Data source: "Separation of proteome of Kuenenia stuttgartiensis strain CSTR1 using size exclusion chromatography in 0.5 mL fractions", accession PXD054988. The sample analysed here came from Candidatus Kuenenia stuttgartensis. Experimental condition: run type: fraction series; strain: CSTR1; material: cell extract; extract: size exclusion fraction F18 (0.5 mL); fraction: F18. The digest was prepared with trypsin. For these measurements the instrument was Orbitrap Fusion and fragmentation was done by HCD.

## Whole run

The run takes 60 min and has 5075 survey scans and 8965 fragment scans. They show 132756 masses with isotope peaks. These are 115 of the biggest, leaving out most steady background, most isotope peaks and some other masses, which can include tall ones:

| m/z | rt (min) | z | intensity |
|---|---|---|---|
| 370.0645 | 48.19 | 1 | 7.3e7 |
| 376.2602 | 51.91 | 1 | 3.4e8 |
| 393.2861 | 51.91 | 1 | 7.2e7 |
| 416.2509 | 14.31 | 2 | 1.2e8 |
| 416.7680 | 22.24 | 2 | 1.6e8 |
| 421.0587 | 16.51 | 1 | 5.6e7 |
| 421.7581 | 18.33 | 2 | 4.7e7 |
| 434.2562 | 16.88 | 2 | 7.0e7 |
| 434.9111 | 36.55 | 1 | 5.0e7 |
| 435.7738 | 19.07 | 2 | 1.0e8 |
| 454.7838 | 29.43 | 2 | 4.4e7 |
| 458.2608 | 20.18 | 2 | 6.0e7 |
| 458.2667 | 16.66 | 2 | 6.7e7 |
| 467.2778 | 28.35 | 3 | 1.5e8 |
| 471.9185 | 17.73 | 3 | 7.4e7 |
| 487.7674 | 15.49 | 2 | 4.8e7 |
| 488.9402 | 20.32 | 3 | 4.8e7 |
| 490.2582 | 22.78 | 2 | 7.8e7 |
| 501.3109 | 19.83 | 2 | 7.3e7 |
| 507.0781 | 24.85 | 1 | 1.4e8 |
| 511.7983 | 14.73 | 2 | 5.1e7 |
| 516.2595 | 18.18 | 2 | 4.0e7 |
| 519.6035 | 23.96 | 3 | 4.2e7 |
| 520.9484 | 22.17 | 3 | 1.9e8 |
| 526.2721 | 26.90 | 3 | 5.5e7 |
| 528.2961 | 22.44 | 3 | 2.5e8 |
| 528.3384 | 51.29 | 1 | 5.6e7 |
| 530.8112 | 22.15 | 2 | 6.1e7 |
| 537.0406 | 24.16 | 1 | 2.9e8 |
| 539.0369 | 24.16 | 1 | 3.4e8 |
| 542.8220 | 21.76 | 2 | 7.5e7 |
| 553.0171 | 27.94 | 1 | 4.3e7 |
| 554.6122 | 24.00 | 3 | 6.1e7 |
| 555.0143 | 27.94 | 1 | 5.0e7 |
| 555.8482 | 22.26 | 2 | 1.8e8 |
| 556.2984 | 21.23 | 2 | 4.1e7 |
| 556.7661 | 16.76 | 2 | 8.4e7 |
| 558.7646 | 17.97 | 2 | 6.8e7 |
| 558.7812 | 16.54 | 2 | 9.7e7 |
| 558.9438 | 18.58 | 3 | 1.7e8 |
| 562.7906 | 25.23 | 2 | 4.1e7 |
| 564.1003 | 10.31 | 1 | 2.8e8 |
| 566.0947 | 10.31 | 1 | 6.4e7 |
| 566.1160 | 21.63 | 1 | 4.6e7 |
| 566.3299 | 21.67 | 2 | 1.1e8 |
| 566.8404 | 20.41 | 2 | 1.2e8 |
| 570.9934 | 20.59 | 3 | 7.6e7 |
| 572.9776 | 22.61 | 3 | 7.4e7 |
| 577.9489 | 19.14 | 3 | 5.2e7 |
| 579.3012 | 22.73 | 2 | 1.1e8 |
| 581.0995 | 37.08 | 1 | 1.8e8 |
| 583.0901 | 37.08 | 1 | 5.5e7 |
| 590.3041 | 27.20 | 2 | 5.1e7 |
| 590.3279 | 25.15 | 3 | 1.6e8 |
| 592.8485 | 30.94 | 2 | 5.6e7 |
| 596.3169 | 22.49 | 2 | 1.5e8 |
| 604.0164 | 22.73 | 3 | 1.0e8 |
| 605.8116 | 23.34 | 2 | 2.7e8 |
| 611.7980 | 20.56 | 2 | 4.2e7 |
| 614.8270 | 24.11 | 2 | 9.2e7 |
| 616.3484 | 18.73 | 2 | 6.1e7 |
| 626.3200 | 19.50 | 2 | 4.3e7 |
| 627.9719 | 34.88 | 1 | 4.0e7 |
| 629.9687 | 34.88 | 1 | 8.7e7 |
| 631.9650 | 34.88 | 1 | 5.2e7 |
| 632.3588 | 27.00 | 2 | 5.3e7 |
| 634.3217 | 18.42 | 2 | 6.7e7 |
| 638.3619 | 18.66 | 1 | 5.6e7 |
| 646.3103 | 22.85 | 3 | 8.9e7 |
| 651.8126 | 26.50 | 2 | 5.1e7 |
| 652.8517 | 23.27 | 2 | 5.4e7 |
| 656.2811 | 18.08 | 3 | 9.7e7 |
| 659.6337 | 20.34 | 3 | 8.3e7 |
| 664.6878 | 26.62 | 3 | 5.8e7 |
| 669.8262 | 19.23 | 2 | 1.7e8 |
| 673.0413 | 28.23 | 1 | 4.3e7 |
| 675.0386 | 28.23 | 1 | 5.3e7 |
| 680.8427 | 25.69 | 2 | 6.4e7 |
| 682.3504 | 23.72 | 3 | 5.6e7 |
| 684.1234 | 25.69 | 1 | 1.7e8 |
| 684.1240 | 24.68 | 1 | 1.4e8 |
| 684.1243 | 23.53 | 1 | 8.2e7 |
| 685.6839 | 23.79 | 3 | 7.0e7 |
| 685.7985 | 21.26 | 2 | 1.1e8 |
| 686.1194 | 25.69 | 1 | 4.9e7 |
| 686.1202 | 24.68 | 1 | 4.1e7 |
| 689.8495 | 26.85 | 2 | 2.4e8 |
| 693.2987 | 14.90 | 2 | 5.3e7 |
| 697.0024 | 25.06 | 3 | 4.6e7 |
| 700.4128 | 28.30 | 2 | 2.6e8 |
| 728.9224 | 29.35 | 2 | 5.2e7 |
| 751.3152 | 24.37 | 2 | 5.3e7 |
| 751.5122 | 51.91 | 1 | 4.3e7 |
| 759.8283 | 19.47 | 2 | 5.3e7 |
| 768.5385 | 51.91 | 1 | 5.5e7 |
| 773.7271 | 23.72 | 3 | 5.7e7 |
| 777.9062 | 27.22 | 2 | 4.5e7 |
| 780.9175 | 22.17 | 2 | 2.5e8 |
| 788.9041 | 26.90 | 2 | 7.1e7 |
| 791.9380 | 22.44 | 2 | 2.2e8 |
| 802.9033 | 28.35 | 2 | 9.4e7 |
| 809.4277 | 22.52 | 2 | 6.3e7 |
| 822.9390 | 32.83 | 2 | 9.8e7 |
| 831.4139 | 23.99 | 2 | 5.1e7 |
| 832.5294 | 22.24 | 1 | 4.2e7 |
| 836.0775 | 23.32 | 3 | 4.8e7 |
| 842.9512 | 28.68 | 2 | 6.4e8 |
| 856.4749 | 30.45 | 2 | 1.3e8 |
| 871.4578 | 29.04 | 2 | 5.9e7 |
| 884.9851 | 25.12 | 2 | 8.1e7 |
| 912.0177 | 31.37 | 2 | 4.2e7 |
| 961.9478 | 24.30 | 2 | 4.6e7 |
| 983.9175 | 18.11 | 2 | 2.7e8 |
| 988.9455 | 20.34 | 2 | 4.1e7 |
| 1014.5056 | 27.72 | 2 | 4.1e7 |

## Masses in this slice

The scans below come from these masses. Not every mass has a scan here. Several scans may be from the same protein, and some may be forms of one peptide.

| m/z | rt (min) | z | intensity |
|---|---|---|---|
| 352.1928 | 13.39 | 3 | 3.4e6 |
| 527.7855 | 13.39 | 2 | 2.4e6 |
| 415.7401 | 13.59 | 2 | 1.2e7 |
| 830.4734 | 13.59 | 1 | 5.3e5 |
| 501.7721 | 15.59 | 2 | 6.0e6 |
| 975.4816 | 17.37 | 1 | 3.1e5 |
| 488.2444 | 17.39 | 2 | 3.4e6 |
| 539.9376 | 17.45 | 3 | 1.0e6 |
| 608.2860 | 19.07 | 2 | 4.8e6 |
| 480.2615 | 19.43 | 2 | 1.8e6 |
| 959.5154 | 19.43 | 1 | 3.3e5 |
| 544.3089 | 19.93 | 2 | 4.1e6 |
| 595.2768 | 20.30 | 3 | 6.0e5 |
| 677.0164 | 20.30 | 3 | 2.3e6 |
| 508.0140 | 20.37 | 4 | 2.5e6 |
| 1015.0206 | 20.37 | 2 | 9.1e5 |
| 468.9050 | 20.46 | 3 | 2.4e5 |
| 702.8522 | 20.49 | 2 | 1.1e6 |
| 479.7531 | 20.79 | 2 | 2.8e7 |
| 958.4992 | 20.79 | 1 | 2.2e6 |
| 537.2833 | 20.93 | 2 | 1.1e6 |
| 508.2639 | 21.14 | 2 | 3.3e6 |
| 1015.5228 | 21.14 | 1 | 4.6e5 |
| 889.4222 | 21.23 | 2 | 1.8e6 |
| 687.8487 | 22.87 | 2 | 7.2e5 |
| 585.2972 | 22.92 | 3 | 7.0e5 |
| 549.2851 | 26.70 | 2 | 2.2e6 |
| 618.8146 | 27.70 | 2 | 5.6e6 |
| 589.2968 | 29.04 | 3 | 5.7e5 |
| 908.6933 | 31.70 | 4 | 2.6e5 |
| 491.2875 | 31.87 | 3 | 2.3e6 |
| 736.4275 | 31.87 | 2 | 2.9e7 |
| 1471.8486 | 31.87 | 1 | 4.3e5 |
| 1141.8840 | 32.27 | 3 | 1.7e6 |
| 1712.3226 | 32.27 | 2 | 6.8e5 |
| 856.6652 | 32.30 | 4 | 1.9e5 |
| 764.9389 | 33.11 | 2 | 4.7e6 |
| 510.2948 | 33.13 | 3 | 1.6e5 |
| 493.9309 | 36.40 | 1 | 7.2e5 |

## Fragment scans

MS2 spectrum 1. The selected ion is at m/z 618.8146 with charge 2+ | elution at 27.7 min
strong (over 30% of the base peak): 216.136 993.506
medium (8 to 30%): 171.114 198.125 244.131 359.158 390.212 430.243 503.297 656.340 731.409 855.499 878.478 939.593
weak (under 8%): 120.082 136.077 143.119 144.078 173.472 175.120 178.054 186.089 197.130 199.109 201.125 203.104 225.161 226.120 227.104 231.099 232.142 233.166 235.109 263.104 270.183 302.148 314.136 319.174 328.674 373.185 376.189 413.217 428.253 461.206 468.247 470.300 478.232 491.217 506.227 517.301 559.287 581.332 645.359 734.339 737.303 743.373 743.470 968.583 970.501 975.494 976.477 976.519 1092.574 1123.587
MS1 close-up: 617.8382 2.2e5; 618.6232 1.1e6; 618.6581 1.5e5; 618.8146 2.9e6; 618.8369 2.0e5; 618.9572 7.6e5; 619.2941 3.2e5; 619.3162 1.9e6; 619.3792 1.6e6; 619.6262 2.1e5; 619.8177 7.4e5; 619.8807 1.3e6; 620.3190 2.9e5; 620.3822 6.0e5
Best candidate: [+57.0215]-SVDFIDIASGR (75%); anything else (25%)
From: Hydrazine synthase subunit beta (kuste2859, Q1Q0T4, Kuenenia stuttgartiensis), if the peptide is right
Marked peaks: 120.08 -> imm F, 175.12 -> y1, 216.14 -> a2, 226.12 -> b2-H2O, 232.14 -> y2, 235.11 -> int(DF-CO), 244.13 -> b2, 263.10 -> int(DF), 302.15 -> y3-NH3, 319.17 -> y3, 359.16 -> b3, 373.19 -> y4-NH3, 376.19 -> int(DFI), 390.21 -> y4, 478.23 -> a4, 491.22 -> int(DFID), 503.30 -> y5, 506.23 -> b4, 731.41 -> y7, 734.34 -> b6, 878.48 -> y8, 975.49 -> y9-H2O, 976.48 -> y9-NH3, 993.51 -> y9, 1092.57 -> y10

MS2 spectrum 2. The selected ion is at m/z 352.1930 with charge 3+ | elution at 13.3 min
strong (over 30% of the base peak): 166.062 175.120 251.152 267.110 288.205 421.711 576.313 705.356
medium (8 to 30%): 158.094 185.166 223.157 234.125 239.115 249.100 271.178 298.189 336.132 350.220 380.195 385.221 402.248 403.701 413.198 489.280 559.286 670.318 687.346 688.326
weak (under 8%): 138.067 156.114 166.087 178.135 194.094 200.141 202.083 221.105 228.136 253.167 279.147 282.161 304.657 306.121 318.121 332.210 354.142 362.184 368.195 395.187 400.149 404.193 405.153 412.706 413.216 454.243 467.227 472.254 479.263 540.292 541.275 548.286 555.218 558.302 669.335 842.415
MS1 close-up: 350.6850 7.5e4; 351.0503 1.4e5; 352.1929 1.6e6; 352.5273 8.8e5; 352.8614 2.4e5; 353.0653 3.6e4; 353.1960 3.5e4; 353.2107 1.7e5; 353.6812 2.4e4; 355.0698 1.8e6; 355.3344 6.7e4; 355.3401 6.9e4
Best candidate: VIHESSNLR (99%)
From: Hydrazine synthase subunit beta (kuste2859, Q1Q0T4, Kuenenia stuttgartiensis)
Marked peaks: 158.09 -> y1-NH3, 175.12 -> y1, 185.17 -> a2, 200.14 -> int(NL-CO), 202.08 -> int(SN), 223.16 -> int(IH-CO), 228.14 -> int(NL), 239.12 -> int(HE-CO), 249.10 -> int(HE-H2O), 251.15 -> int(IH), 267.11 -> int(HE), 271.18 -> y2-NH3, 288.21 -> y2, 332.21 -> b3-H2O, 336.13 -> int(HES-H2O), 350.22 -> b3, 354.14 -> int(HES), 362.18 -> int(IHE-H2O), 380.20 -> int(IHE), 385.22 -> y3-NH3, 402.25 -> y3, 412.71 -> y7-H2O²⁺, 413.20 -> y7-NH3²⁺, 421.71 -> y7²⁺, 467.23 -> int(IHES), 472.25 -> y4-NH3, 479.26 -> b4, 489.28 -> y4, 548.29 -> b5-H2O, 558.30 -> y5-H2O, 559.29 -> y5-NH3, 576.31 -> y5, 687.35 -> y6-H2O, 688.33 -> y6-NH3, 705.36 -> y6, 842.42 -> y7

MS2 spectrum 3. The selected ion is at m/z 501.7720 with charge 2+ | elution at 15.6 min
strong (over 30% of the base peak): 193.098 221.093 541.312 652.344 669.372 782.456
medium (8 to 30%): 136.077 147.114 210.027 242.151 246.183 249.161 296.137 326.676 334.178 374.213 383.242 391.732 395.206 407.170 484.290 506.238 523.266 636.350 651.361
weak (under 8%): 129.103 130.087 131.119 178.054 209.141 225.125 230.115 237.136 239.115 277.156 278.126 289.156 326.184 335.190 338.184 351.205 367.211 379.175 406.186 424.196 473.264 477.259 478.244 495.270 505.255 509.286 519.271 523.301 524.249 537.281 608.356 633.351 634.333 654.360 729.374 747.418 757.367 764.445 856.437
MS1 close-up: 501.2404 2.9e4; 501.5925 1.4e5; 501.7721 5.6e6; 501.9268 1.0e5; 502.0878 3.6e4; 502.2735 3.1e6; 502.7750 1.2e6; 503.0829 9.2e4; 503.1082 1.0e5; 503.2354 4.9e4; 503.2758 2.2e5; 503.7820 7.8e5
Best candidate: GYIQGTHVK (99%)
From: Hydrazine synthase subunit beta (kuste2859, Q1Q0T4, Kuenenia stuttgartiensis)
Marked peaks: 129.10 -> y1-H2O, 130.09 -> y1-NH3, 136.08 -> imm Y, 147.11 -> y1, 193.10 -> a2, 209.14 -> int(HV-CO), 221.09 -> b2, 237.14 -> int(HV), 239.12 -> int(TH), 242.15 -> int(IQ), 246.18 -> y2, 249.16 -> int(YI-CO), 277.16 -> int(YI), 278.13 -> int(GTH-H2O), 296.14 -> int(GTH), 326.18 -> y6-H2O²⁺, 326.68 -> y6-NH3²⁺, 334.18 -> b3, 335.19 -> y6²⁺, 338.18 -> int(THV), 383.24 -> y3, 391.73 -> y7²⁺, 395.21 -> int(GTHV), 424.20 -> int(QGTH), 473.26 -> y8²⁺, 484.29 -> y4, 523.30 -> y5-H2O, 541.31 -> y5, 651.36 -> y6-H2O, 652.34 -> y6-NH3, 669.37 -> y6, 729.37 -> a7, 757.37 -> b7, 764.45 -> y7-H2O, 782.46 -> y7, 856.44 -> b8

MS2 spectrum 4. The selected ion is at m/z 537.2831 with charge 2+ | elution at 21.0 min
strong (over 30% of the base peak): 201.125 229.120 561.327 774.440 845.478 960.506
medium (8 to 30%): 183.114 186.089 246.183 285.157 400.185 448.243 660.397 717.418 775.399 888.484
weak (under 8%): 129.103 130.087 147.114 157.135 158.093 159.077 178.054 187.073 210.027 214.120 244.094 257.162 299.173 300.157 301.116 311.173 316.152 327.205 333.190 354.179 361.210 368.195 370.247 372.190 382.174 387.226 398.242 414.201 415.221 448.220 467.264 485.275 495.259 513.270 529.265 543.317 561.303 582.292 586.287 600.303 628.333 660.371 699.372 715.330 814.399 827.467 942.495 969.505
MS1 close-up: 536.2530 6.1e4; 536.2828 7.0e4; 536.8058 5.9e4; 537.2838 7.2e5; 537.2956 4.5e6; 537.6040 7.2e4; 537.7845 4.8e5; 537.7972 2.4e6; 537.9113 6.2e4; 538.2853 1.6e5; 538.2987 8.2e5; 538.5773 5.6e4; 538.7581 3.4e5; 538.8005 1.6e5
Best candidate: NAIDVIDTGR (90%)
From: Hydrazine synthase subunit beta (kuste2859, Q1Q0T4, Kuenenia stuttgartiensis)
Marked peaks: 158.09 -> a2, 186.09 -> b2, 299.17 -> b3, 333.19 -> y3, 414.20 -> b4, 448.22 -> y4, 485.28 -> a5, 495.26 -> b5-H2O, 513.27 -> b5, 561.30 -> y5, 660.37 -> y6, 775.40 -> y7, 888.48 -> y8, 942.50 -> y9-NH3

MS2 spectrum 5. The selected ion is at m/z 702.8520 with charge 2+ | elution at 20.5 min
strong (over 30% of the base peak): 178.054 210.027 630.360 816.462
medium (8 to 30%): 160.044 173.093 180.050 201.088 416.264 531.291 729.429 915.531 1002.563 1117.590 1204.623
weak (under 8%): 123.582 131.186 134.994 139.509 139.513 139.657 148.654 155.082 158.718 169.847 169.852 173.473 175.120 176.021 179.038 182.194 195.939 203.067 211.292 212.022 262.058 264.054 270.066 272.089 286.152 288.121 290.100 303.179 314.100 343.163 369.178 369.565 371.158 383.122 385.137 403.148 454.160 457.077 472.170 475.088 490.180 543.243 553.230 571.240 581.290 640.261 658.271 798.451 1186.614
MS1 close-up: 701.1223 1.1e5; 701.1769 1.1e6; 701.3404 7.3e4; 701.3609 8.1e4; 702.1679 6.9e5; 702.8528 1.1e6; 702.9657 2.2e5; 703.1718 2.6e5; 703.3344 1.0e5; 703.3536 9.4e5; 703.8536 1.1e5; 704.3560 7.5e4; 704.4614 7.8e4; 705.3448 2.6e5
Best candidate: AESDSVSVVDIQR (99%)
From: Hydrazine synthase subunit beta (kuste2859, Q1Q0T4, Kuenenia stuttgartiensis)
Marked peaks: 173.09 -> a2, 175.12 -> y1, 201.09 -> b2, 203.07 -> int(SD), 272.09 -> int(SDS-H2O), 286.15 -> y2-NH3, 288.12 -> b3, 290.10 -> int(SDS), 303.18 -> y2, 385.14 -> b4-H2O, 403.15 -> b4, 416.26 -> y3, 472.17 -> b5-H2O, 490.18 -> b5, 531.29 -> y4, 571.24 -> b6-H2O, 630.36 -> y5, 658.27 -> b7-H2O, 729.43 -> y6, 798.45 -> y7-H2O, 816.46 -> y7, 915.53 -> y8, 1002.56 -> y9, 1117.59 -> y10, 1186.61 -> y11-H2O, 1204.62 -> y11

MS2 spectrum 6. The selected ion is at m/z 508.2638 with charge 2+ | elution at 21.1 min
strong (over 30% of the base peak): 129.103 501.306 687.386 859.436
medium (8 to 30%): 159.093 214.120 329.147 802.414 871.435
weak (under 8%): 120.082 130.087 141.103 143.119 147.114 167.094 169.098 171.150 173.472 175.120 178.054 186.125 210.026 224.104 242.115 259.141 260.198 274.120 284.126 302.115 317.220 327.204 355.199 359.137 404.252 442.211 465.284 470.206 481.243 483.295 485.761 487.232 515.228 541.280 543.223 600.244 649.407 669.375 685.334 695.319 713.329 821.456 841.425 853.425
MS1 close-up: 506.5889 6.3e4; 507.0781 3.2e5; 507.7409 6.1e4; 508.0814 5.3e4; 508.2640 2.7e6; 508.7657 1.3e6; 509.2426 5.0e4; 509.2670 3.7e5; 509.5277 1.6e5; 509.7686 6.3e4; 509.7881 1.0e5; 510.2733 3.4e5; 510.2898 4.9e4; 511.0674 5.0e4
Best candidate: [+57.0215]-VGDWPSGIK (85%); anything else (15%)
From: Hydrazine synthase subunit beta (kuste2859, Q1Q0T4, Kuenenia stuttgartiensis)
Marked peaks: 129.10 -> a1, 130.09 -> y1-NH3, 147.11 -> y1, 159.09 -> imm W, 186.13 -> a2, 214.12 -> b2, 224.10 -> int(PSG-H2O), 242.12 -> int(PSG), 260.20 -> y2, 274.12 -> int(DW-CO), 302.12 -> int(DW), 317.22 -> y3, 329.15 -> b3, 355.20 -> int(PSGI), 359.14 -> int(GDW), 404.25 -> y4, 483.30 -> y5-H2O, 487.23 -> a4, 501.31 -> y5, 515.23 -> b4, 669.38 -> y6-H2O, 687.39 -> y6, 802.41 -> y7, 841.43 -> y8-H2O, 859.44 -> y8

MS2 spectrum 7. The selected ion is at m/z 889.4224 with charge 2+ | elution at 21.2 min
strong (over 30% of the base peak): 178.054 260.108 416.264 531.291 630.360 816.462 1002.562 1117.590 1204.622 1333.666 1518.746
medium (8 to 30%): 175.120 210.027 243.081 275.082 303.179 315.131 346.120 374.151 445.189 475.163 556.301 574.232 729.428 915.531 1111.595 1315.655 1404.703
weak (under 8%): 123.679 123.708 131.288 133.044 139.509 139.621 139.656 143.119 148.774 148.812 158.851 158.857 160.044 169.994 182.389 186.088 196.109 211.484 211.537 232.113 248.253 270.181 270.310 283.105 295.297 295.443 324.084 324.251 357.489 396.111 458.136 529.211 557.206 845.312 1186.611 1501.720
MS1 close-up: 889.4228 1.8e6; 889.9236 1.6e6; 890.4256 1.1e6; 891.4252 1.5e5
Relative to scan 5, the neutral mass is about 373.14 Da heavier. Shared peaks include scan 5's y4, y5, y6, y7, y8, y9, y10 and y11. Shifted by that mass: that scan's b2 to 574.23 (b5 here).
Best candidate: VC[+57.0215]NAESDSVSVVDIQR (99%)
From: Hydrazine synthase subunit beta (kuste2859, Q1Q0T4, Kuenenia stuttgartiensis)
Marked peaks: 133.04 -> imm C(cam), 175.12 -> y1, 186.09 -> int(NA), 232.11 -> a2, 260.11 -> b2, 275.08 -> int(C[+57.0215]N), 303.18 -> y2, 315.13 -> int(NAE), 346.12 -> int(C[+57.0215]NA), 374.15 -> b3, 416.26 -> y3, 445.19 -> b4, 475.16 -> int(C[+57.0215]NAE), 531.29 -> y4, 557.21 -> b5-NH3, 574.23 -> b5, 630.36 -> y5, 729.43 -> y6, 816.46 -> y7, 845.31 -> b8-H2O, 915.53 -> y8, 1002.56 -> y9, 1117.59 -> y10, 1186.61 -> y11-H2O, 1204.62 -> y11, 1315.66 -> y12-H2O, 1333.67 -> y12, 1404.70 -> y13, 1501.72 -> y14-NH3, 1518.75 -> y14

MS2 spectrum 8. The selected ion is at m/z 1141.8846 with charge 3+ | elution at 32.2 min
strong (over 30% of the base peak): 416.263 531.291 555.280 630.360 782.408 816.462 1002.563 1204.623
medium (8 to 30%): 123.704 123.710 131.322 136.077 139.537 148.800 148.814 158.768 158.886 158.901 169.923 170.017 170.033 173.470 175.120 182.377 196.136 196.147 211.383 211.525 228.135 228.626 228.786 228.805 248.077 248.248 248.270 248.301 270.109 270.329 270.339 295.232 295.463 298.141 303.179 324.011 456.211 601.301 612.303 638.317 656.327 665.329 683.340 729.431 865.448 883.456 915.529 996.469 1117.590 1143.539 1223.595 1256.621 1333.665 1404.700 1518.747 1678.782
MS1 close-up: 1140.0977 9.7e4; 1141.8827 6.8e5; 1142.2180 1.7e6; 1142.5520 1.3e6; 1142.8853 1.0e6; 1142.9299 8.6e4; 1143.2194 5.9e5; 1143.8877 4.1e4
Compared with scan 7, the neutral mass is about 1645.80 Da heavier. Recurring here: scan 7's y7, y8, y9, y10, y11, y12, y13 and y14.
Best candidate: VQPEASAVTPDGAFLYVC[+57.0215]NAESDSVSVVDIQR (99%)
From: Hydrazine synthase subunit beta (kuste2859, Q1Q0T4, Kuenenia stuttgartiensis)
Marked peaks: 136.08 -> imm Y, 175.12 -> y1, 228.14 -> b2, 270.11 -> int(PDG), 298.14 -> int(PEA), 303.18 -> y2, 416.26 -> y3, 456.21 -> int(PEASA), 531.29 -> y4, 555.28 -> int(PEASAV), 601.30 -> int(PDGAFL), 612.30 -> b6, 630.36 -> y5, 665.33 -> b7-H2O, 683.34 -> b7, 729.43 -> y6, 782.41 -> b8, 816.46 -> y7, 865.45 -> b9-H2O, 883.46 -> b9, 915.53 -> y8, 1002.56 -> y9, 1117.59 -> y10, 1204.62 -> y11, 1223.60 -> b13, 1333.67 -> y12, 1404.70 -> y13, 1518.75 -> y14, 1678.78 -> y15

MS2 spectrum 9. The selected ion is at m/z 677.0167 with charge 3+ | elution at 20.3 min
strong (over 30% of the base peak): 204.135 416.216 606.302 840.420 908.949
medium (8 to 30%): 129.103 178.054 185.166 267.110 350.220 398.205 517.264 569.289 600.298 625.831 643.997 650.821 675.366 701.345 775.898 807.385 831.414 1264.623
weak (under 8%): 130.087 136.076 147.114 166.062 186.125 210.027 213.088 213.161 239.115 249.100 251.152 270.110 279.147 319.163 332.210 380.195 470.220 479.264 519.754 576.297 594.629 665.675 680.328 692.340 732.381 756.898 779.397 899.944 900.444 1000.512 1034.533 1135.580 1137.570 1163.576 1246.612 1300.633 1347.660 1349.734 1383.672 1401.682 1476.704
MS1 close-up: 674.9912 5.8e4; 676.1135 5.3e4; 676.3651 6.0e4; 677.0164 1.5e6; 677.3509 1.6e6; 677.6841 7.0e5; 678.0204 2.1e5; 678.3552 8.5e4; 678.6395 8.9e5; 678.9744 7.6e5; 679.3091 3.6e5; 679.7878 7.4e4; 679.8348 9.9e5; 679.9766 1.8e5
Against scan 2, this peptide measures about 974.47 Da heavier. Recurring here: scan 2's b3 and b4. Moved by the same mass, divided by the ion's charge: that scan's y7²⁺ to 908.95 (y16²⁺ here).
Best candidate: VIHESSNLRDVVYTPDGK (99%)
From: Hydrazine synthase subunit beta (kuste2859, Q1Q0T4, Kuenenia stuttgartiensis)
Marked peaks: 129.10 -> y1-H2O, 130.09 -> y1-NH3, 136.08 -> imm Y, 147.11 -> y1, 185.17 -> a2, 186.13 -> y2-H2O, 204.14 -> y2, 213.09 -> int(PD), 213.16 -> b2, 239.12 -> int(HE-CO), 249.10 -> int(HE-H2O), 251.15 -> int(IH), 267.11 -> int(HE), 270.11 -> int(PDG), 319.16 -> y3, 332.21 -> b3-H2O, 350.22 -> b3, 380.20 -> int(IHE), 398.21 -> y4-H2O, 416.22 -> y4, 479.26 -> b4, 517.26 -> y5, 576.30 -> b10²⁺, 606.30 -> y16³⁺, 625.83 -> b11²⁺, 644.00 -> y17³⁺, 675.37 -> b12²⁺, 680.33 -> y6, 732.38 -> y13²⁺, 756.90 -> b13²⁺, 775.90 -> y14²⁺, 779.40 -> y7, 831.41 -> y15-H2O²⁺, 840.42 -> y15²⁺, 899.94 -> y16-H2O²⁺, 900.44 -> y16-NH3²⁺, 908.95 -> y16²⁺, 1349.73 -> b12

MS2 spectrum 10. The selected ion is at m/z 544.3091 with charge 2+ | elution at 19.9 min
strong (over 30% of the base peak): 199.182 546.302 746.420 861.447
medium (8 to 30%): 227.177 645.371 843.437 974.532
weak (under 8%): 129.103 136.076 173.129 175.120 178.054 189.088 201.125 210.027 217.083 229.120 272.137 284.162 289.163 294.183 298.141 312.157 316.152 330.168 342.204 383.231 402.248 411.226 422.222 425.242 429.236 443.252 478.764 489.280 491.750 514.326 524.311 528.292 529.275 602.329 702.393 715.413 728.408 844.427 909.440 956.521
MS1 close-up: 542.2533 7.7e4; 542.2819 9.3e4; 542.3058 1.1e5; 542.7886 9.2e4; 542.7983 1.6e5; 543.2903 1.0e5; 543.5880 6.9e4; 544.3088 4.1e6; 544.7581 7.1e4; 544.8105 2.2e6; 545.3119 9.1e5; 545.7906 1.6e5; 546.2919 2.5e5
Best candidate: ILDTVGSINR (99%)
From: Hydrazine synthase subunit beta (kuste2859, Q1Q0T4, Kuenenia stuttgartiensis)
Marked peaks: 173.13 -> int(TV-CO), 175.12 -> y1, 189.09 -> int(DT-CO), 199.18 -> a2, 201.13 -> int(TV), 217.08 -> int(DT), 227.18 -> b2, 229.12 -> int(LD), 272.14 -> y2-NH3, 289.16 -> y2, 298.14 -> int(DTV-H2O), 312.16 -> int(LDT-H2O), 316.15 -> int(DTV), 330.17 -> int(LDT), 342.20 -> b3, 402.25 -> y3, 422.22 -> y8-H2O²⁺, 425.24 -> b4-H2O, 429.24 -> int(LDTV), 443.25 -> b4, 478.76 -> y9-H2O²⁺, 489.28 -> y4, 524.31 -> b5-H2O, 528.29 -> y5-H2O, 529.28 -> y5-NH3, 546.30 -> y5, 645.37 -> y6, 728.41 -> y7-H2O, 746.42 -> y7, 843.44 -> y8-H2O, 844.43 -> y8-NH3, 861.45 -> y8, 956.52 -> y9-H2O, 974.53 -> y9

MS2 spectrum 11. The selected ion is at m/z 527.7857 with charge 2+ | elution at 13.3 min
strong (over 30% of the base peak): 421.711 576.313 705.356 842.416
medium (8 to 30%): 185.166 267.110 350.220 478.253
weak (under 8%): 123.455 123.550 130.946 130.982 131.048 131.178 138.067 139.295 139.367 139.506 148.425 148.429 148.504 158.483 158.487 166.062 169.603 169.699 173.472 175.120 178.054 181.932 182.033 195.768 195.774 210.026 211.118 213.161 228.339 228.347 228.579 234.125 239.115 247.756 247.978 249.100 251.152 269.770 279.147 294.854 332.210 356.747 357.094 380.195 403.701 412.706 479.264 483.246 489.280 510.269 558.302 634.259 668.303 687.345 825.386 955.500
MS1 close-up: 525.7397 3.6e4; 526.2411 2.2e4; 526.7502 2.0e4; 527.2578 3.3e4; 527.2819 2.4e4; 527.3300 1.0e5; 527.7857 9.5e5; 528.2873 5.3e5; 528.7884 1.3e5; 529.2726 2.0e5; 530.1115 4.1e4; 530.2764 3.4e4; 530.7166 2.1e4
Same neutral mass as scan 2, in a different charge state and at about the same time. Recurring here: scan 2's b3, b4, y1, y4, y5, y6, y7 and y7²⁺.
Best candidate: VIHESSNLR (99%)
From: Hydrazine synthase subunit beta (kuste2859, Q1Q0T4, Kuenenia stuttgartiensis)
Marked peaks: 175.12 -> y1, 185.17 -> a2, 213.16 -> b2, 239.12 -> int(HE-CO), 249.10 -> int(HE-H2O), 251.15 -> int(IH), 267.11 -> int(HE), 332.21 -> b3-H2O, 350.22 -> b3, 380.20 -> int(IHE), 412.71 -> y7-H2O²⁺, 421.71 -> y7²⁺, 478.25 -> y8²⁺, 479.26 -> b4, 489.28 -> y4, 558.30 -> y5-H2O, 576.31 -> y5, 687.35 -> y6-H2O, 705.36 -> y6, 825.39 -> y7-NH3, 842.42 -> y7, 955.50 -> y8

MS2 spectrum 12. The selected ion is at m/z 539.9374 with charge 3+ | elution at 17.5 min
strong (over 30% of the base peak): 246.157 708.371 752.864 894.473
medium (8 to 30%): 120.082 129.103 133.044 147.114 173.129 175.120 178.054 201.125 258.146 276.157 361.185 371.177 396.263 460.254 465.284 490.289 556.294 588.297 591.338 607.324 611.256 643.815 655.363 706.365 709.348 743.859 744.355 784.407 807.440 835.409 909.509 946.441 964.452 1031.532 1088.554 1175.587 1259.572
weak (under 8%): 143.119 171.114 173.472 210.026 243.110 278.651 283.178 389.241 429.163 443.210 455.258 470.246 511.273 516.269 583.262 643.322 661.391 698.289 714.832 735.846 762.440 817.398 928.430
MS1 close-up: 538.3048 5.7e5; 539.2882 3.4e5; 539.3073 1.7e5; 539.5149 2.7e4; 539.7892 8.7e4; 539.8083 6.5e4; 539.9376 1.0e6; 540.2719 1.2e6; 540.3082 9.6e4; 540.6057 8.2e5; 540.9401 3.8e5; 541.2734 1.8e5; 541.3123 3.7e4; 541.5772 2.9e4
Best candidate: ISNQSGHSVTFVDAR (99%)
From: Hydrazine synthase subunit beta (kuste2859, Q1Q0T4, Kuenenia stuttgartiensis)
Marked peaks: 120.08 -> imm F, 173.13 -> a2, 175.12 -> y1, 201.13 -> b2, 243.11 -> int(NQ), 246.16 -> y2, 361.19 -> y3, 460.25 -> y4, 516.27 -> y9²⁺, 588.30 -> y11²⁺, 607.32 -> y5, 643.32 -> y12-H2O²⁺, 643.82 -> y12-NH3²⁺, 708.37 -> y6, 709.35 -> y13²⁺, 743.86 -> y14-H2O²⁺, 744.36 -> y14-NH3²⁺, 752.86 -> y14²⁺, 807.44 -> y7, 894.47 -> y8, 1031.53 -> y9, 1088.55 -> y10, 1175.59 -> y11

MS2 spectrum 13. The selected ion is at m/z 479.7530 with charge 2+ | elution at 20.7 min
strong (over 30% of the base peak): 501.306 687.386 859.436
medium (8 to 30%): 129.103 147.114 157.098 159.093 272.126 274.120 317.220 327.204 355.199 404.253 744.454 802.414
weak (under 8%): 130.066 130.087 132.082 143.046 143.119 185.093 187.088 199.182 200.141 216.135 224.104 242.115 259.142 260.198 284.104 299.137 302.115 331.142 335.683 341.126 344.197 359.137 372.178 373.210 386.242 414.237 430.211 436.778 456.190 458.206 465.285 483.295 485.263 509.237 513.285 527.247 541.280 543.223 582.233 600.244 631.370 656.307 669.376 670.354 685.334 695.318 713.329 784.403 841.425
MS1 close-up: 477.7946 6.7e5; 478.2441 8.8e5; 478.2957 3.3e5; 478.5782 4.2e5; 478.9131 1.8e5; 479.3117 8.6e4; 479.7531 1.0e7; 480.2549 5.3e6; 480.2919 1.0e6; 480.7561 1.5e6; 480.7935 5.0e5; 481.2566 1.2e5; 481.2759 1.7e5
Compared with scan 6, this peptide measures about 57.02 Da lighter. Recurring here: that scan's y1, y2, y3, y4, y5, y6, y7 and y8. Moved by the same mass: that scan's b2 to 157.10, b3 to 272.13, b4 to 458.21.
Best candidate: VGDWPSGIK (99%)
From: Hydrazine synthase subunit beta (kuste2859, Q1Q0T4, Kuenenia stuttgartiensis)
Marked peaks: 129.10 -> a2, 130.09 -> y1-NH3, 147.11 -> y1, 157.10 -> b2, 159.09 -> imm W, 185.09 -> int(PS), 224.10 -> int(PSG-H2O), 242.12 -> int(PSG), 260.20 -> y2, 272.13 -> b3, 274.12 -> int(DW-CO), 302.12 -> int(DW), 317.22 -> y3, 335.68 -> y6-NH3²⁺, 344.20 -> y6²⁺, 355.20 -> int(PSGI), 359.14 -> int(GDW), 386.24 -> y4-H2O, 404.25 -> y4, 430.21 -> a4, 456.19 -> int(GDWP), 458.21 -> b4, 483.30 -> y5-H2O, 501.31 -> y5, 669.38 -> y6-H2O, 670.35 -> y6-NH3, 687.39 -> y6, 784.40 -> y7-H2O, 802.41 -> y7, 841.43 -> y8-H2O, 859.44 -> y8

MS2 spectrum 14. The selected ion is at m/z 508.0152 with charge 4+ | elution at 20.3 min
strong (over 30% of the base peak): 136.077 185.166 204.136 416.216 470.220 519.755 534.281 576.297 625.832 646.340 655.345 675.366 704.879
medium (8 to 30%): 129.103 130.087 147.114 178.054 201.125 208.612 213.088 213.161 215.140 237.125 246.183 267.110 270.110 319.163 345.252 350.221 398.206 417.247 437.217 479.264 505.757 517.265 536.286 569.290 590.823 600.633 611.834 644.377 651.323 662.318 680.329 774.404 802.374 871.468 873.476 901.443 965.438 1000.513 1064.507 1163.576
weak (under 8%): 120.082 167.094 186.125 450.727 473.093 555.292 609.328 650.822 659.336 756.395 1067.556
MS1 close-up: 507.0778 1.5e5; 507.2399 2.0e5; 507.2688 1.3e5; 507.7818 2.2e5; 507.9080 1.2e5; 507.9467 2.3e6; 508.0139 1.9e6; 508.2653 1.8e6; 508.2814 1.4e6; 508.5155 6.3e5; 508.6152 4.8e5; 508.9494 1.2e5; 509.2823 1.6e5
The same neutral mass as scan 9, at another charge and at about the same time. The peaks in common include that scan's b11²⁺, b12²⁺, y1, y2, y3, y4, y5 and y6.
Best candidate: VIHESSNLRDVVYTPDGK (99%)
From: Hydrazine synthase subunit beta (kuste2859, Q1Q0T4, Kuenenia stuttgartiensis)
Marked peaks: 129.10 -> y1-H2O, 130.09 -> y1-NH3, 136.08 -> imm Y, 147.11 -> y1, 185.17 -> a2, 186.13 -> y2-H2O, 204.14 -> y2, 208.61 -> y4²⁺, 213.09 -> int(PD), 213.16 -> b2, 267.11 -> int(HE), 270.11 -> int(PDG), 319.16 -> y3, 350.22 -> b3, 398.21 -> y4-H2O, 416.22 -> y4, 479.26 -> b4, 517.27 -> y5, 576.30 -> b10²⁺, 625.83 -> b11²⁺, 662.32 -> y6-H2O, 675.37 -> b12²⁺, 680.33 -> y6

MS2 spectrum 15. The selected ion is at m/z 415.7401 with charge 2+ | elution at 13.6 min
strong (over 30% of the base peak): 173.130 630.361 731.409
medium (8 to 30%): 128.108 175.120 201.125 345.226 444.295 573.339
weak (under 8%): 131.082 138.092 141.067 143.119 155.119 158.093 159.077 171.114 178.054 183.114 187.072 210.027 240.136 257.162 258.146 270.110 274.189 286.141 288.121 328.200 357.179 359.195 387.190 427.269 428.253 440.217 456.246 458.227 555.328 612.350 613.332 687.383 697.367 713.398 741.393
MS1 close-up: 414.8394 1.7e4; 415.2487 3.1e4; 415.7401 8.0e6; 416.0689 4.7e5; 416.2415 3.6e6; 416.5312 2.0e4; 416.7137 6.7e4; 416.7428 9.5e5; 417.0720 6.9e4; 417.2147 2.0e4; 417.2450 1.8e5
Best candidate: VTGEVAVR (99%)
From: Hydrazine synthase subunit beta (kuste2859, Q1Q0T4, Kuenenia stuttgartiensis)
Marked peaks: 131.08 -> int(TG-CO), 141.07 -> int(TG-H2O), 143.12 -> int(VA-CO), 158.09 -> y1-NH3, 159.08 -> int(TG), 171.11 -> int(VA), 173.13 -> a2, 175.12 -> y1, 183.11 -> b2-H2O, 187.07 -> int(GE), 201.13 -> b2, 240.14 -> b3-H2O, 257.16 -> y2-NH3, 258.15 -> b3, 270.11 -> int(TGE-H2O), 274.19 -> y2, 286.14 -> int(GEV), 288.12 -> int(TGE), 328.20 -> y3-NH3, 345.23 -> y3, 357.18 -> int(GEVA), 359.20 -> a4, 387.19 -> b4, 427.27 -> y4-NH3, 444.30 -> y4, 555.33 -> y5-H2O, 573.34 -> y5, 612.35 -> y6-H2O, 613.33 -> y6-NH3, 630.36 -> y6, 713.40 -> y7-H2O, 731.41 -> y7

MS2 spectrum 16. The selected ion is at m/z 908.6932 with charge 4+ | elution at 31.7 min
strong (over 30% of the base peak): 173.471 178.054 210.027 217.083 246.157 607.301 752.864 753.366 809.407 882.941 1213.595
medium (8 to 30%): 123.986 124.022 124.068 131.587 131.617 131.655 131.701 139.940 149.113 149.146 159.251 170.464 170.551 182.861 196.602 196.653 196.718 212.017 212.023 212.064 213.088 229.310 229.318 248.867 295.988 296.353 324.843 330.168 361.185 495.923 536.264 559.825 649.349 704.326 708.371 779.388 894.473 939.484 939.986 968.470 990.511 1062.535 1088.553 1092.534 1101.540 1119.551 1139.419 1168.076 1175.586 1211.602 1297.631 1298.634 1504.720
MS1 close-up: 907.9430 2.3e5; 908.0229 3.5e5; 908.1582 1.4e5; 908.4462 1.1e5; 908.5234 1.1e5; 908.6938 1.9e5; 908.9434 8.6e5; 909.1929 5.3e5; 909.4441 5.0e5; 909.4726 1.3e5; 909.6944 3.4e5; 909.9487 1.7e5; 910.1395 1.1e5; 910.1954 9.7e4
Against scan 12, the neutral mass is about 2013.95 Da heavier. The peaks in common include that scan's y2, y3, y6, y8, y10, y11 and y14²⁺.
Best candidate: TDLPGPFHITMSPDGSTLFISNQSGHSVTFVDAR (90%)
From: Hydrazine synthase subunit beta (kuste2859, Q1Q0T4, Kuenenia stuttgartiensis)
Marked peaks: 217.08 -> b2, 246.16 -> y2, 330.17 -> b3, 361.19 -> y3, 536.26 -> y10-NH3²⁺, 649.35 -> int(PGPFHI), 708.37 -> y6, 752.86 -> y14²⁺, 753.37 -> y14²⁺ M+1, 809.41 -> y15²⁺, 882.94 -> y16²⁺, 894.47 -> y8, 939.48 -> y17²⁺, 939.99 -> y17²⁺ M+1, 1088.55 -> y10, 1101.54 -> y31³⁺, 1119.55 -> y21²⁺, 1168.08 -> y22²⁺, 1175.59 -> y11, 1211.60 -> y23²⁺, 1297.63 -> b12, 1298.63 -> b12 M+1, 1504.72 -> y14

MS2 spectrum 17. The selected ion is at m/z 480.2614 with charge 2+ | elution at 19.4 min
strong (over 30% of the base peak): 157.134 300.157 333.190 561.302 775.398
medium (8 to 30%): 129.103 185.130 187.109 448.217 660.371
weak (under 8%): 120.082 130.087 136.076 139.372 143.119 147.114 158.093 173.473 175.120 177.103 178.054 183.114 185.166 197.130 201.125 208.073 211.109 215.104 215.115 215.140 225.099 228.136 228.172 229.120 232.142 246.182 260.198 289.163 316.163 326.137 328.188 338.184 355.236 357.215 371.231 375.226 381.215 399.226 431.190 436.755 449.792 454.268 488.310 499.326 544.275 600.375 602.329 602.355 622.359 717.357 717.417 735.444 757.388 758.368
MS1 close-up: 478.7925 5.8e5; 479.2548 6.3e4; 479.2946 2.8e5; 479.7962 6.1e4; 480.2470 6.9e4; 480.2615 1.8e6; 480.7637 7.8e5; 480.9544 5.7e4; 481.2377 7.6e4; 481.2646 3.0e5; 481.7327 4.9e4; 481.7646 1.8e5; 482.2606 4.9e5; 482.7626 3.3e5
Against scan 4, the neutral mass is about 114.04 Da lighter. The peaks in common include scan 4's y3, y4, y5, y6 and y7. Moved by the same mass: that scan's b3 to 185.13 (b2 here), b4 to 300.16 (b3 here), b5 to 399.23 (b4 here).
Best candidate: AIDVIDTGR (99%)
From: Hydrazine synthase subunit beta (kuste2859, Q1Q0T4, Kuenenia stuttgartiensis)
Marked peaks: 157.13 -> a2, 158.09 -> y1-NH3, 175.12 -> y1, 185.13 -> b2, 187.11 -> int(DV-CO), 201.13 -> int(ID-CO), 215.10 -> int(DV), 215.12 -> y2-NH3, 229.12 -> int(ID), 232.14 -> y2, 300.16 -> b3, 316.16 -> y3-NH3, 328.19 -> int(IDV), 333.19 -> y3, 371.23 -> a4, 381.22 -> b4-H2O, 399.23 -> b4, 431.19 -> y4-NH3, 448.22 -> y4, 544.28 -> y5-NH3, 561.30 -> y5, 660.37 -> y6, 757.39 -> y7-H2O, 758.37 -> y7-NH3, 775.40 -> y7

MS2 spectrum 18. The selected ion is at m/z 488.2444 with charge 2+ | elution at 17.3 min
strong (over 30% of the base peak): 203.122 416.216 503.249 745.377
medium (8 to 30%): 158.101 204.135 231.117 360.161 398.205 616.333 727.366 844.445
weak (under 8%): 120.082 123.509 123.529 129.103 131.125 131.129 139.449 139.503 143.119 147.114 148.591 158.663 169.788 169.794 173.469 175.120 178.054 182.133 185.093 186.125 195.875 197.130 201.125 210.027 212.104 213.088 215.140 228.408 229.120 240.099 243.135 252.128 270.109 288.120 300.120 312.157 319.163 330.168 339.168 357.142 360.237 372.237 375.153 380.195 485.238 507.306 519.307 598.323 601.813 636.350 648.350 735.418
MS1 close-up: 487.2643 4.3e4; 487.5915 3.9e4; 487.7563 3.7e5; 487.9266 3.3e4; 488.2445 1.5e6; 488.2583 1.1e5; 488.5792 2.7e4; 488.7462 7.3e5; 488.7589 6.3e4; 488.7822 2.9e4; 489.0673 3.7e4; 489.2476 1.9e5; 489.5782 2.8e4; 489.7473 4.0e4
Best candidate: MVEISPDGK (99%)
From: Hydrazine synthase subunit beta (kuste2859, Q1Q0T4, Kuenenia stuttgartiensis)
Marked peaks: 129.10 -> y1-H2O, 147.11 -> y1, 185.09 -> int(SP), 186.13 -> y2-H2O, 201.13 -> int(IS), 203.12 -> a2, 204.14 -> y2, 213.09 -> int(PD), 215.14 -> int(EI-CO), 229.12 -> int(VE), 231.12 -> b2, 243.14 -> int(EI), 252.13 -> y5²⁺, 270.11 -> int(PDG), 300.12 -> int(SPD), 312.16 -> int(EIS-H2O), 319.16 -> y3, 330.17 -> int(EIS), 357.14 -> int(SPDG), 360.16 -> b3, 398.21 -> y4-H2O, 416.22 -> y4, 485.24 -> y5-H2O, 503.25 -> y5, 598.32 -> y6-H2O, 616.33 -> y6, 727.37 -> y7-H2O, 745.38 -> y7, 844.45 -> y8

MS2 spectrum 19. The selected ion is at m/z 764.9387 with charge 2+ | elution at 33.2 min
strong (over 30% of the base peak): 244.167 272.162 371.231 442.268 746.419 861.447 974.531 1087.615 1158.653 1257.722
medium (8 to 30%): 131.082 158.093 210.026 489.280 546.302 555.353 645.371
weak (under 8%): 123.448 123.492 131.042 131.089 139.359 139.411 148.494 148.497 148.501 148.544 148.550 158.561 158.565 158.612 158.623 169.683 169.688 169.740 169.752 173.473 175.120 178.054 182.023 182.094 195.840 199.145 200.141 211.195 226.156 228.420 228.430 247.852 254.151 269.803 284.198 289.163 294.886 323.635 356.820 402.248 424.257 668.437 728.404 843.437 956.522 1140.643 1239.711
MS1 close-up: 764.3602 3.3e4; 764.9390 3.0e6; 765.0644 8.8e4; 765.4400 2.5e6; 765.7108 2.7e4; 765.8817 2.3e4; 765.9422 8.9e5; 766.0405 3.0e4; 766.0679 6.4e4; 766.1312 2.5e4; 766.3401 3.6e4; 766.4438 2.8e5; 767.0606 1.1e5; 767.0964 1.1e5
Relative to scan 10, this peptide measures about 441.26 Da heavier. The peaks in common include scan 10's y2, y3, y4, y5, y6, y7, y8 and y9. Shifted by that mass: scan 10's b2 to 668.44 (b6 here).
Best candidate: [+57.0215]-TLVAILDTVGSINR (60%); anything else (40%)
From: Hydrazine synthase subunit beta (kuste2859, Q1Q0T4, Kuenenia stuttgartiensis), if the peptide is right
Marked peaks: 131.08 -> a1, 158.09 -> y1-NH3, 175.12 -> y1, 244.17 -> a2, 254.15 -> b2-H2O, 272.16 -> b2, 284.20 -> int(LVA), 289.16 -> y2, 371.23 -> b3, 402.25 -> y3, 424.26 -> b4-H2O, 442.27 -> b4, 489.28 -> y4, 546.30 -> y5, 555.35 -> b5, 645.37 -> y6, 668.44 -> b6, 728.40 -> y7-H2O, 746.42 -> y7, 843.44 -> y8-H2O, 861.45 -> y8, 956.52 -> y9-H2O, 974.53 -> y9, 1087.62 -> y10, 1140.64 -> y11-H2O, 1158.65 -> y11, 1239.71 -> y12-H2O, 1257.72 -> y12

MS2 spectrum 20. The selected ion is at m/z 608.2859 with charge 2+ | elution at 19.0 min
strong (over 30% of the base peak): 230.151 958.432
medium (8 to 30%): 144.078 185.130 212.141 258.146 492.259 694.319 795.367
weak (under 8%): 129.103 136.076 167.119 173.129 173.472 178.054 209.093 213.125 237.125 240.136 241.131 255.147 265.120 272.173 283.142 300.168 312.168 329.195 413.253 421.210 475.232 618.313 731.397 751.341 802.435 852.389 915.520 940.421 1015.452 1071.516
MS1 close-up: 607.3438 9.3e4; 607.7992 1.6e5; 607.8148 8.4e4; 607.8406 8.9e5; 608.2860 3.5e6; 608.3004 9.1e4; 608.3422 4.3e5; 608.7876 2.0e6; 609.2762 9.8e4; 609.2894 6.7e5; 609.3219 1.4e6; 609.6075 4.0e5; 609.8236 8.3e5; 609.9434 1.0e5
Best candidate: unidentified

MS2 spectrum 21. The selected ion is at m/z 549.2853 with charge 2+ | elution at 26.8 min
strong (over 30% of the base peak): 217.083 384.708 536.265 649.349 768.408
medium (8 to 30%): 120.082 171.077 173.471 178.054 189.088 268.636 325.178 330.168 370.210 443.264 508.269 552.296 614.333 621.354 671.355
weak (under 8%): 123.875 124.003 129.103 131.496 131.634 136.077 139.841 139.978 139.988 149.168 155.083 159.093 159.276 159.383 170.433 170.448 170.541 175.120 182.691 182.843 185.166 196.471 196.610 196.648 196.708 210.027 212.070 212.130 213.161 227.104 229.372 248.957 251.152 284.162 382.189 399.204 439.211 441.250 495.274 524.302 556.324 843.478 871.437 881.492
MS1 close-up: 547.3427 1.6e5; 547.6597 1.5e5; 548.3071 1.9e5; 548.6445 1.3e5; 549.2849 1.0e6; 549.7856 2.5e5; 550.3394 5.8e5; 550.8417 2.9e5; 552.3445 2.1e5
Best candidate: TDLPGPFHIT (99%)
From: Hydrazine synthase subunit beta (kuste2859, Q1Q0T4, Kuenenia stuttgartiensis)
Marked peaks: 120.08 -> imm F, 155.08 -> int(PG), 189.09 -> a2, 217.08 -> b2, 251.15 -> int(HI), 330.17 -> b3, 370.21 -> y3, 382.19 -> int(PFH), 384.71 -> y7²⁺, 399.20 -> int(PGPF), 439.21 -> int(GPFH), 441.25 -> y8²⁺, 495.27 -> int(PFHI), 536.27 -> int(PGPFH), 614.33 -> y5, 649.35 -> int(PGPFHI), 671.36 -> y6, 768.41 -> y7, 881.49 -> y8

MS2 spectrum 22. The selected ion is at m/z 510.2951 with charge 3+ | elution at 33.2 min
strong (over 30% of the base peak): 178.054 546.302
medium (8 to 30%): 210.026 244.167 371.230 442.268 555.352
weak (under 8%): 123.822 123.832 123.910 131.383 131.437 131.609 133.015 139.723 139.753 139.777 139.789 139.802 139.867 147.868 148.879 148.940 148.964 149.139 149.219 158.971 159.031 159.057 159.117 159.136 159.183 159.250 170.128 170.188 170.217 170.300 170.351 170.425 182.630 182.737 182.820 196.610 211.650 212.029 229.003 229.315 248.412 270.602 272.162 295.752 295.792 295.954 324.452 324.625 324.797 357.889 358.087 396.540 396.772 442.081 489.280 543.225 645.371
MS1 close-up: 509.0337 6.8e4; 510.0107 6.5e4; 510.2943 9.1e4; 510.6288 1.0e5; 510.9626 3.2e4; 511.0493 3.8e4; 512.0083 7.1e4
Against scan 10, the neutral mass is about 441.26 Da heavier. Shared peaks include scan 10's y4, y5 and y6.
Best candidate: [+57.0215]-TLVAILDTVGSINR (75%); anything else (25%)
From: Hydrazine synthase subunit beta (kuste2859, Q1Q0T4, Kuenenia stuttgartiensis), if the peptide is right
Marked peaks: 244.17 -> a2, 272.16 -> b2, 371.23 -> b3, 442.27 -> b4, 489.28 -> y4, 546.30 -> y5, 555.35 -> b5, 645.37 -> y6

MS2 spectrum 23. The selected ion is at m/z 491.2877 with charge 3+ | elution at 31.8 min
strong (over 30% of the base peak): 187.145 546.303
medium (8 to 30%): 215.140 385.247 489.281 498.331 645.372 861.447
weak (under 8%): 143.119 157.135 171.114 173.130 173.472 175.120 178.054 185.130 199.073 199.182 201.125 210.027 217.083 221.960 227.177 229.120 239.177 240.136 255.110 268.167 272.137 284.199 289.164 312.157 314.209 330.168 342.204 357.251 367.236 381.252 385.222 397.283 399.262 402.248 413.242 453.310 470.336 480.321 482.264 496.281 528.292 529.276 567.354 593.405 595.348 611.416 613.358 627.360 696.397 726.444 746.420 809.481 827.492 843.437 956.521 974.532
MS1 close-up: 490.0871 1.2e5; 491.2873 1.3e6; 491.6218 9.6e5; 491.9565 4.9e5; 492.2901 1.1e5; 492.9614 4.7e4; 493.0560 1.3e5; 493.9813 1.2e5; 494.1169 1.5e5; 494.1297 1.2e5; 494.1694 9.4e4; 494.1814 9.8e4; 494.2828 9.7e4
Compared with scan 10, this peptide measures about 384.24 Da heavier. Recurring here: that scan's y2, y3, y4, y5, y6, y7, y8 and y9. Shifted by that mass: that scan's b2 to 611.42 (b6 here), b3 to 726.44 (b7 here), b4 to 827.49 (b8 here).
Best candidate: TLVAILDTVGSINR (99%)
From: Hydrazine synthase subunit beta (kuste2859, Q1Q0T4, Kuenenia stuttgartiensis)
Marked peaks: 143.12 -> int(VA-CO), 157.14 -> int(AI-CO), 171.11 -> int(VA), 173.13 -> int(TV-CO), 175.12 -> y1, 185.13 -> int(AI), 187.15 -> a2, 199.07 -> int(DT-H2O), 199.18 -> int(IL-CO), 201.13 -> int(TV), 215.14 -> b2, 217.08 -> int(DT), 227.18 -> int(IL), 229.12 -> int(LD), 272.14 -> y2-NH3, 284.20 -> int(LVA), 289.16 -> y2, 312.16 -> int(LDT-H2O), 314.21 -> b3, 330.17 -> int(LDT), 342.20 -> int(ILD), 357.25 -> a4, 367.24 -> b4-H2O, 385.22 -> y3-NH3, 385.25 -> b4, 397.28 -> int(LVAI), 402.25 -> y3, 413.24 -> int(AILD), 470.34 -> a5, 480.32 -> b5-H2O, 489.28 -> y4, 498.33 -> b5, 528.29 -> y5-H2O, 529.28 -> y5-NH3, 546.30 -> y5, 593.41 -> b6-H2O, 611.42 -> b6, 627.36 -> y6-H2O, 645.37 -> y6, 726.44 -> b7, 746.42 -> y7, 809.48 -> b8-H2O, 827.49 -> b8, 843.44 -> y8-H2O, 861.45 -> y8, 956.52 -> y9-H2O, 974.53 -> y9

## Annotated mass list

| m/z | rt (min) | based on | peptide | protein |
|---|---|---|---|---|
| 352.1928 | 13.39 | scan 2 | VIHESSNLR | kuste2859 |
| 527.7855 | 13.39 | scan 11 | VIHESSNLR | kuste2859 |
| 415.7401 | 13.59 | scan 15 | VTGEVAVR | kuste2859 |
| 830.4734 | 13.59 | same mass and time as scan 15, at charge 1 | VTGEVAVR | kuste2859 |
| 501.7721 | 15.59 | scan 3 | GYIQGTHVK | kuste2859 |
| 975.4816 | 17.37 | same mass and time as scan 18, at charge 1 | MVEISPDGK | kuste2859 |
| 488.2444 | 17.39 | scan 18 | MVEISPDGK | kuste2859 |
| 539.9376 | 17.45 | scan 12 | ISNQSGHSVTFVDAR | kuste2859 |
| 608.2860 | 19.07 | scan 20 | no label | - |
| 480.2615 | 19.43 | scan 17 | AIDVIDTGR | kuste2859 |
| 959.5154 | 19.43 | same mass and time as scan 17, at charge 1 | AIDVIDTGR | kuste2859 |
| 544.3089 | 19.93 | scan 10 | ILDTVGSINR | kuste2859 |
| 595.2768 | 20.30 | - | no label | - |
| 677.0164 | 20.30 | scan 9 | VIHESSNLRDVVYTPDGK | kuste2859 |
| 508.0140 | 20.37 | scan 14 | VIHESSNLRDVVYTPDGK | kuste2859 |
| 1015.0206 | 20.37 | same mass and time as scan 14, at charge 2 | VIHESSNLRDVVYTPDGK | kuste2859 |
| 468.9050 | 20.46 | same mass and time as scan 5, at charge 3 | AESDSVSVVDIQR | kuste2859 |
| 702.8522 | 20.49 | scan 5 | AESDSVSVVDIQR | kuste2859 |
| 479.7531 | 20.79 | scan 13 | VGDWPSGIK | kuste2859 |
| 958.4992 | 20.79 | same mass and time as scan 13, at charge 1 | VGDWPSGIK | kuste2859 |
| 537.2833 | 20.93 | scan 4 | NAIDVIDTGR | kuste2859 |
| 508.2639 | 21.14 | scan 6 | [+57.0215]-VGDWPSGIK | kuste2859 |
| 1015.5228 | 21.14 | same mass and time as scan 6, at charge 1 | [+57.0215]-VGDWPSGIK | kuste2859 |
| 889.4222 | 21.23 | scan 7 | VC[+57.0215]NAESDSVSVVDIQR | kuste2859 |
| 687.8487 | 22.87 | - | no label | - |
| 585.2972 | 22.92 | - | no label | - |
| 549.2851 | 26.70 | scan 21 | TDLPGPFHIT | kuste2859 |
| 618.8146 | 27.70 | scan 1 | [+57.0215]-SVDFIDIASGR (uncertain) | kuste2859, if the peptide is right |
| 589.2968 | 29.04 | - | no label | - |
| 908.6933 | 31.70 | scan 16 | TDLPGPFHITMSPDGSTLFISNQSGHSVTFVDAR | kuste2859 |
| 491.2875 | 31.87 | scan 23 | TLVAILDTVGSINR | kuste2859 |
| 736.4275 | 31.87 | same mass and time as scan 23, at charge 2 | TLVAILDTVGSINR | kuste2859 |
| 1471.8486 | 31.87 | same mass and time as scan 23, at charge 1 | TLVAILDTVGSINR | kuste2859 |
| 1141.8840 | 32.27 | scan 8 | VQPEASAVTPDGAFLYVC[+57.0215]NAESDSVSVVDIQR | kuste2859 |
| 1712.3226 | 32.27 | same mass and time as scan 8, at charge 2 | VQPEASAVTPDGAFLYVC[+57.0215]NAESDSVSVVDIQR | kuste2859 |
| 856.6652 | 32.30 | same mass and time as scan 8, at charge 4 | VQPEASAVTPDGAFLYVC[+57.0215]NAESDSVSVVDIQR | kuste2859 |
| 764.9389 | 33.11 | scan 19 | [+57.0215]-TLVAILDTVGSINR (uncertain) | kuste2859, if the peptide is right |
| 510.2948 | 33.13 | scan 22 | [+57.0215]-TLVAILDTVGSINR (uncertain) | kuste2859, if the peptide is right |
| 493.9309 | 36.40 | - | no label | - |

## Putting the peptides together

- Scans 2, 3, 4, 5, 6, 7, 8, 9, 10, 11, 12, 13, 14, 15, 16, 17, 18, 21 and 23: 16 peptides of Hydrazine synthase subunit beta (kuste2859, Q1Q0T4, Kuenenia stuttgartiensis). These scans cover residues 35-77, 81-120, 129-137, 155-164, 180-202 and 219-236 of its 386 residues. Scans 1, 19 and 22 may belong here too.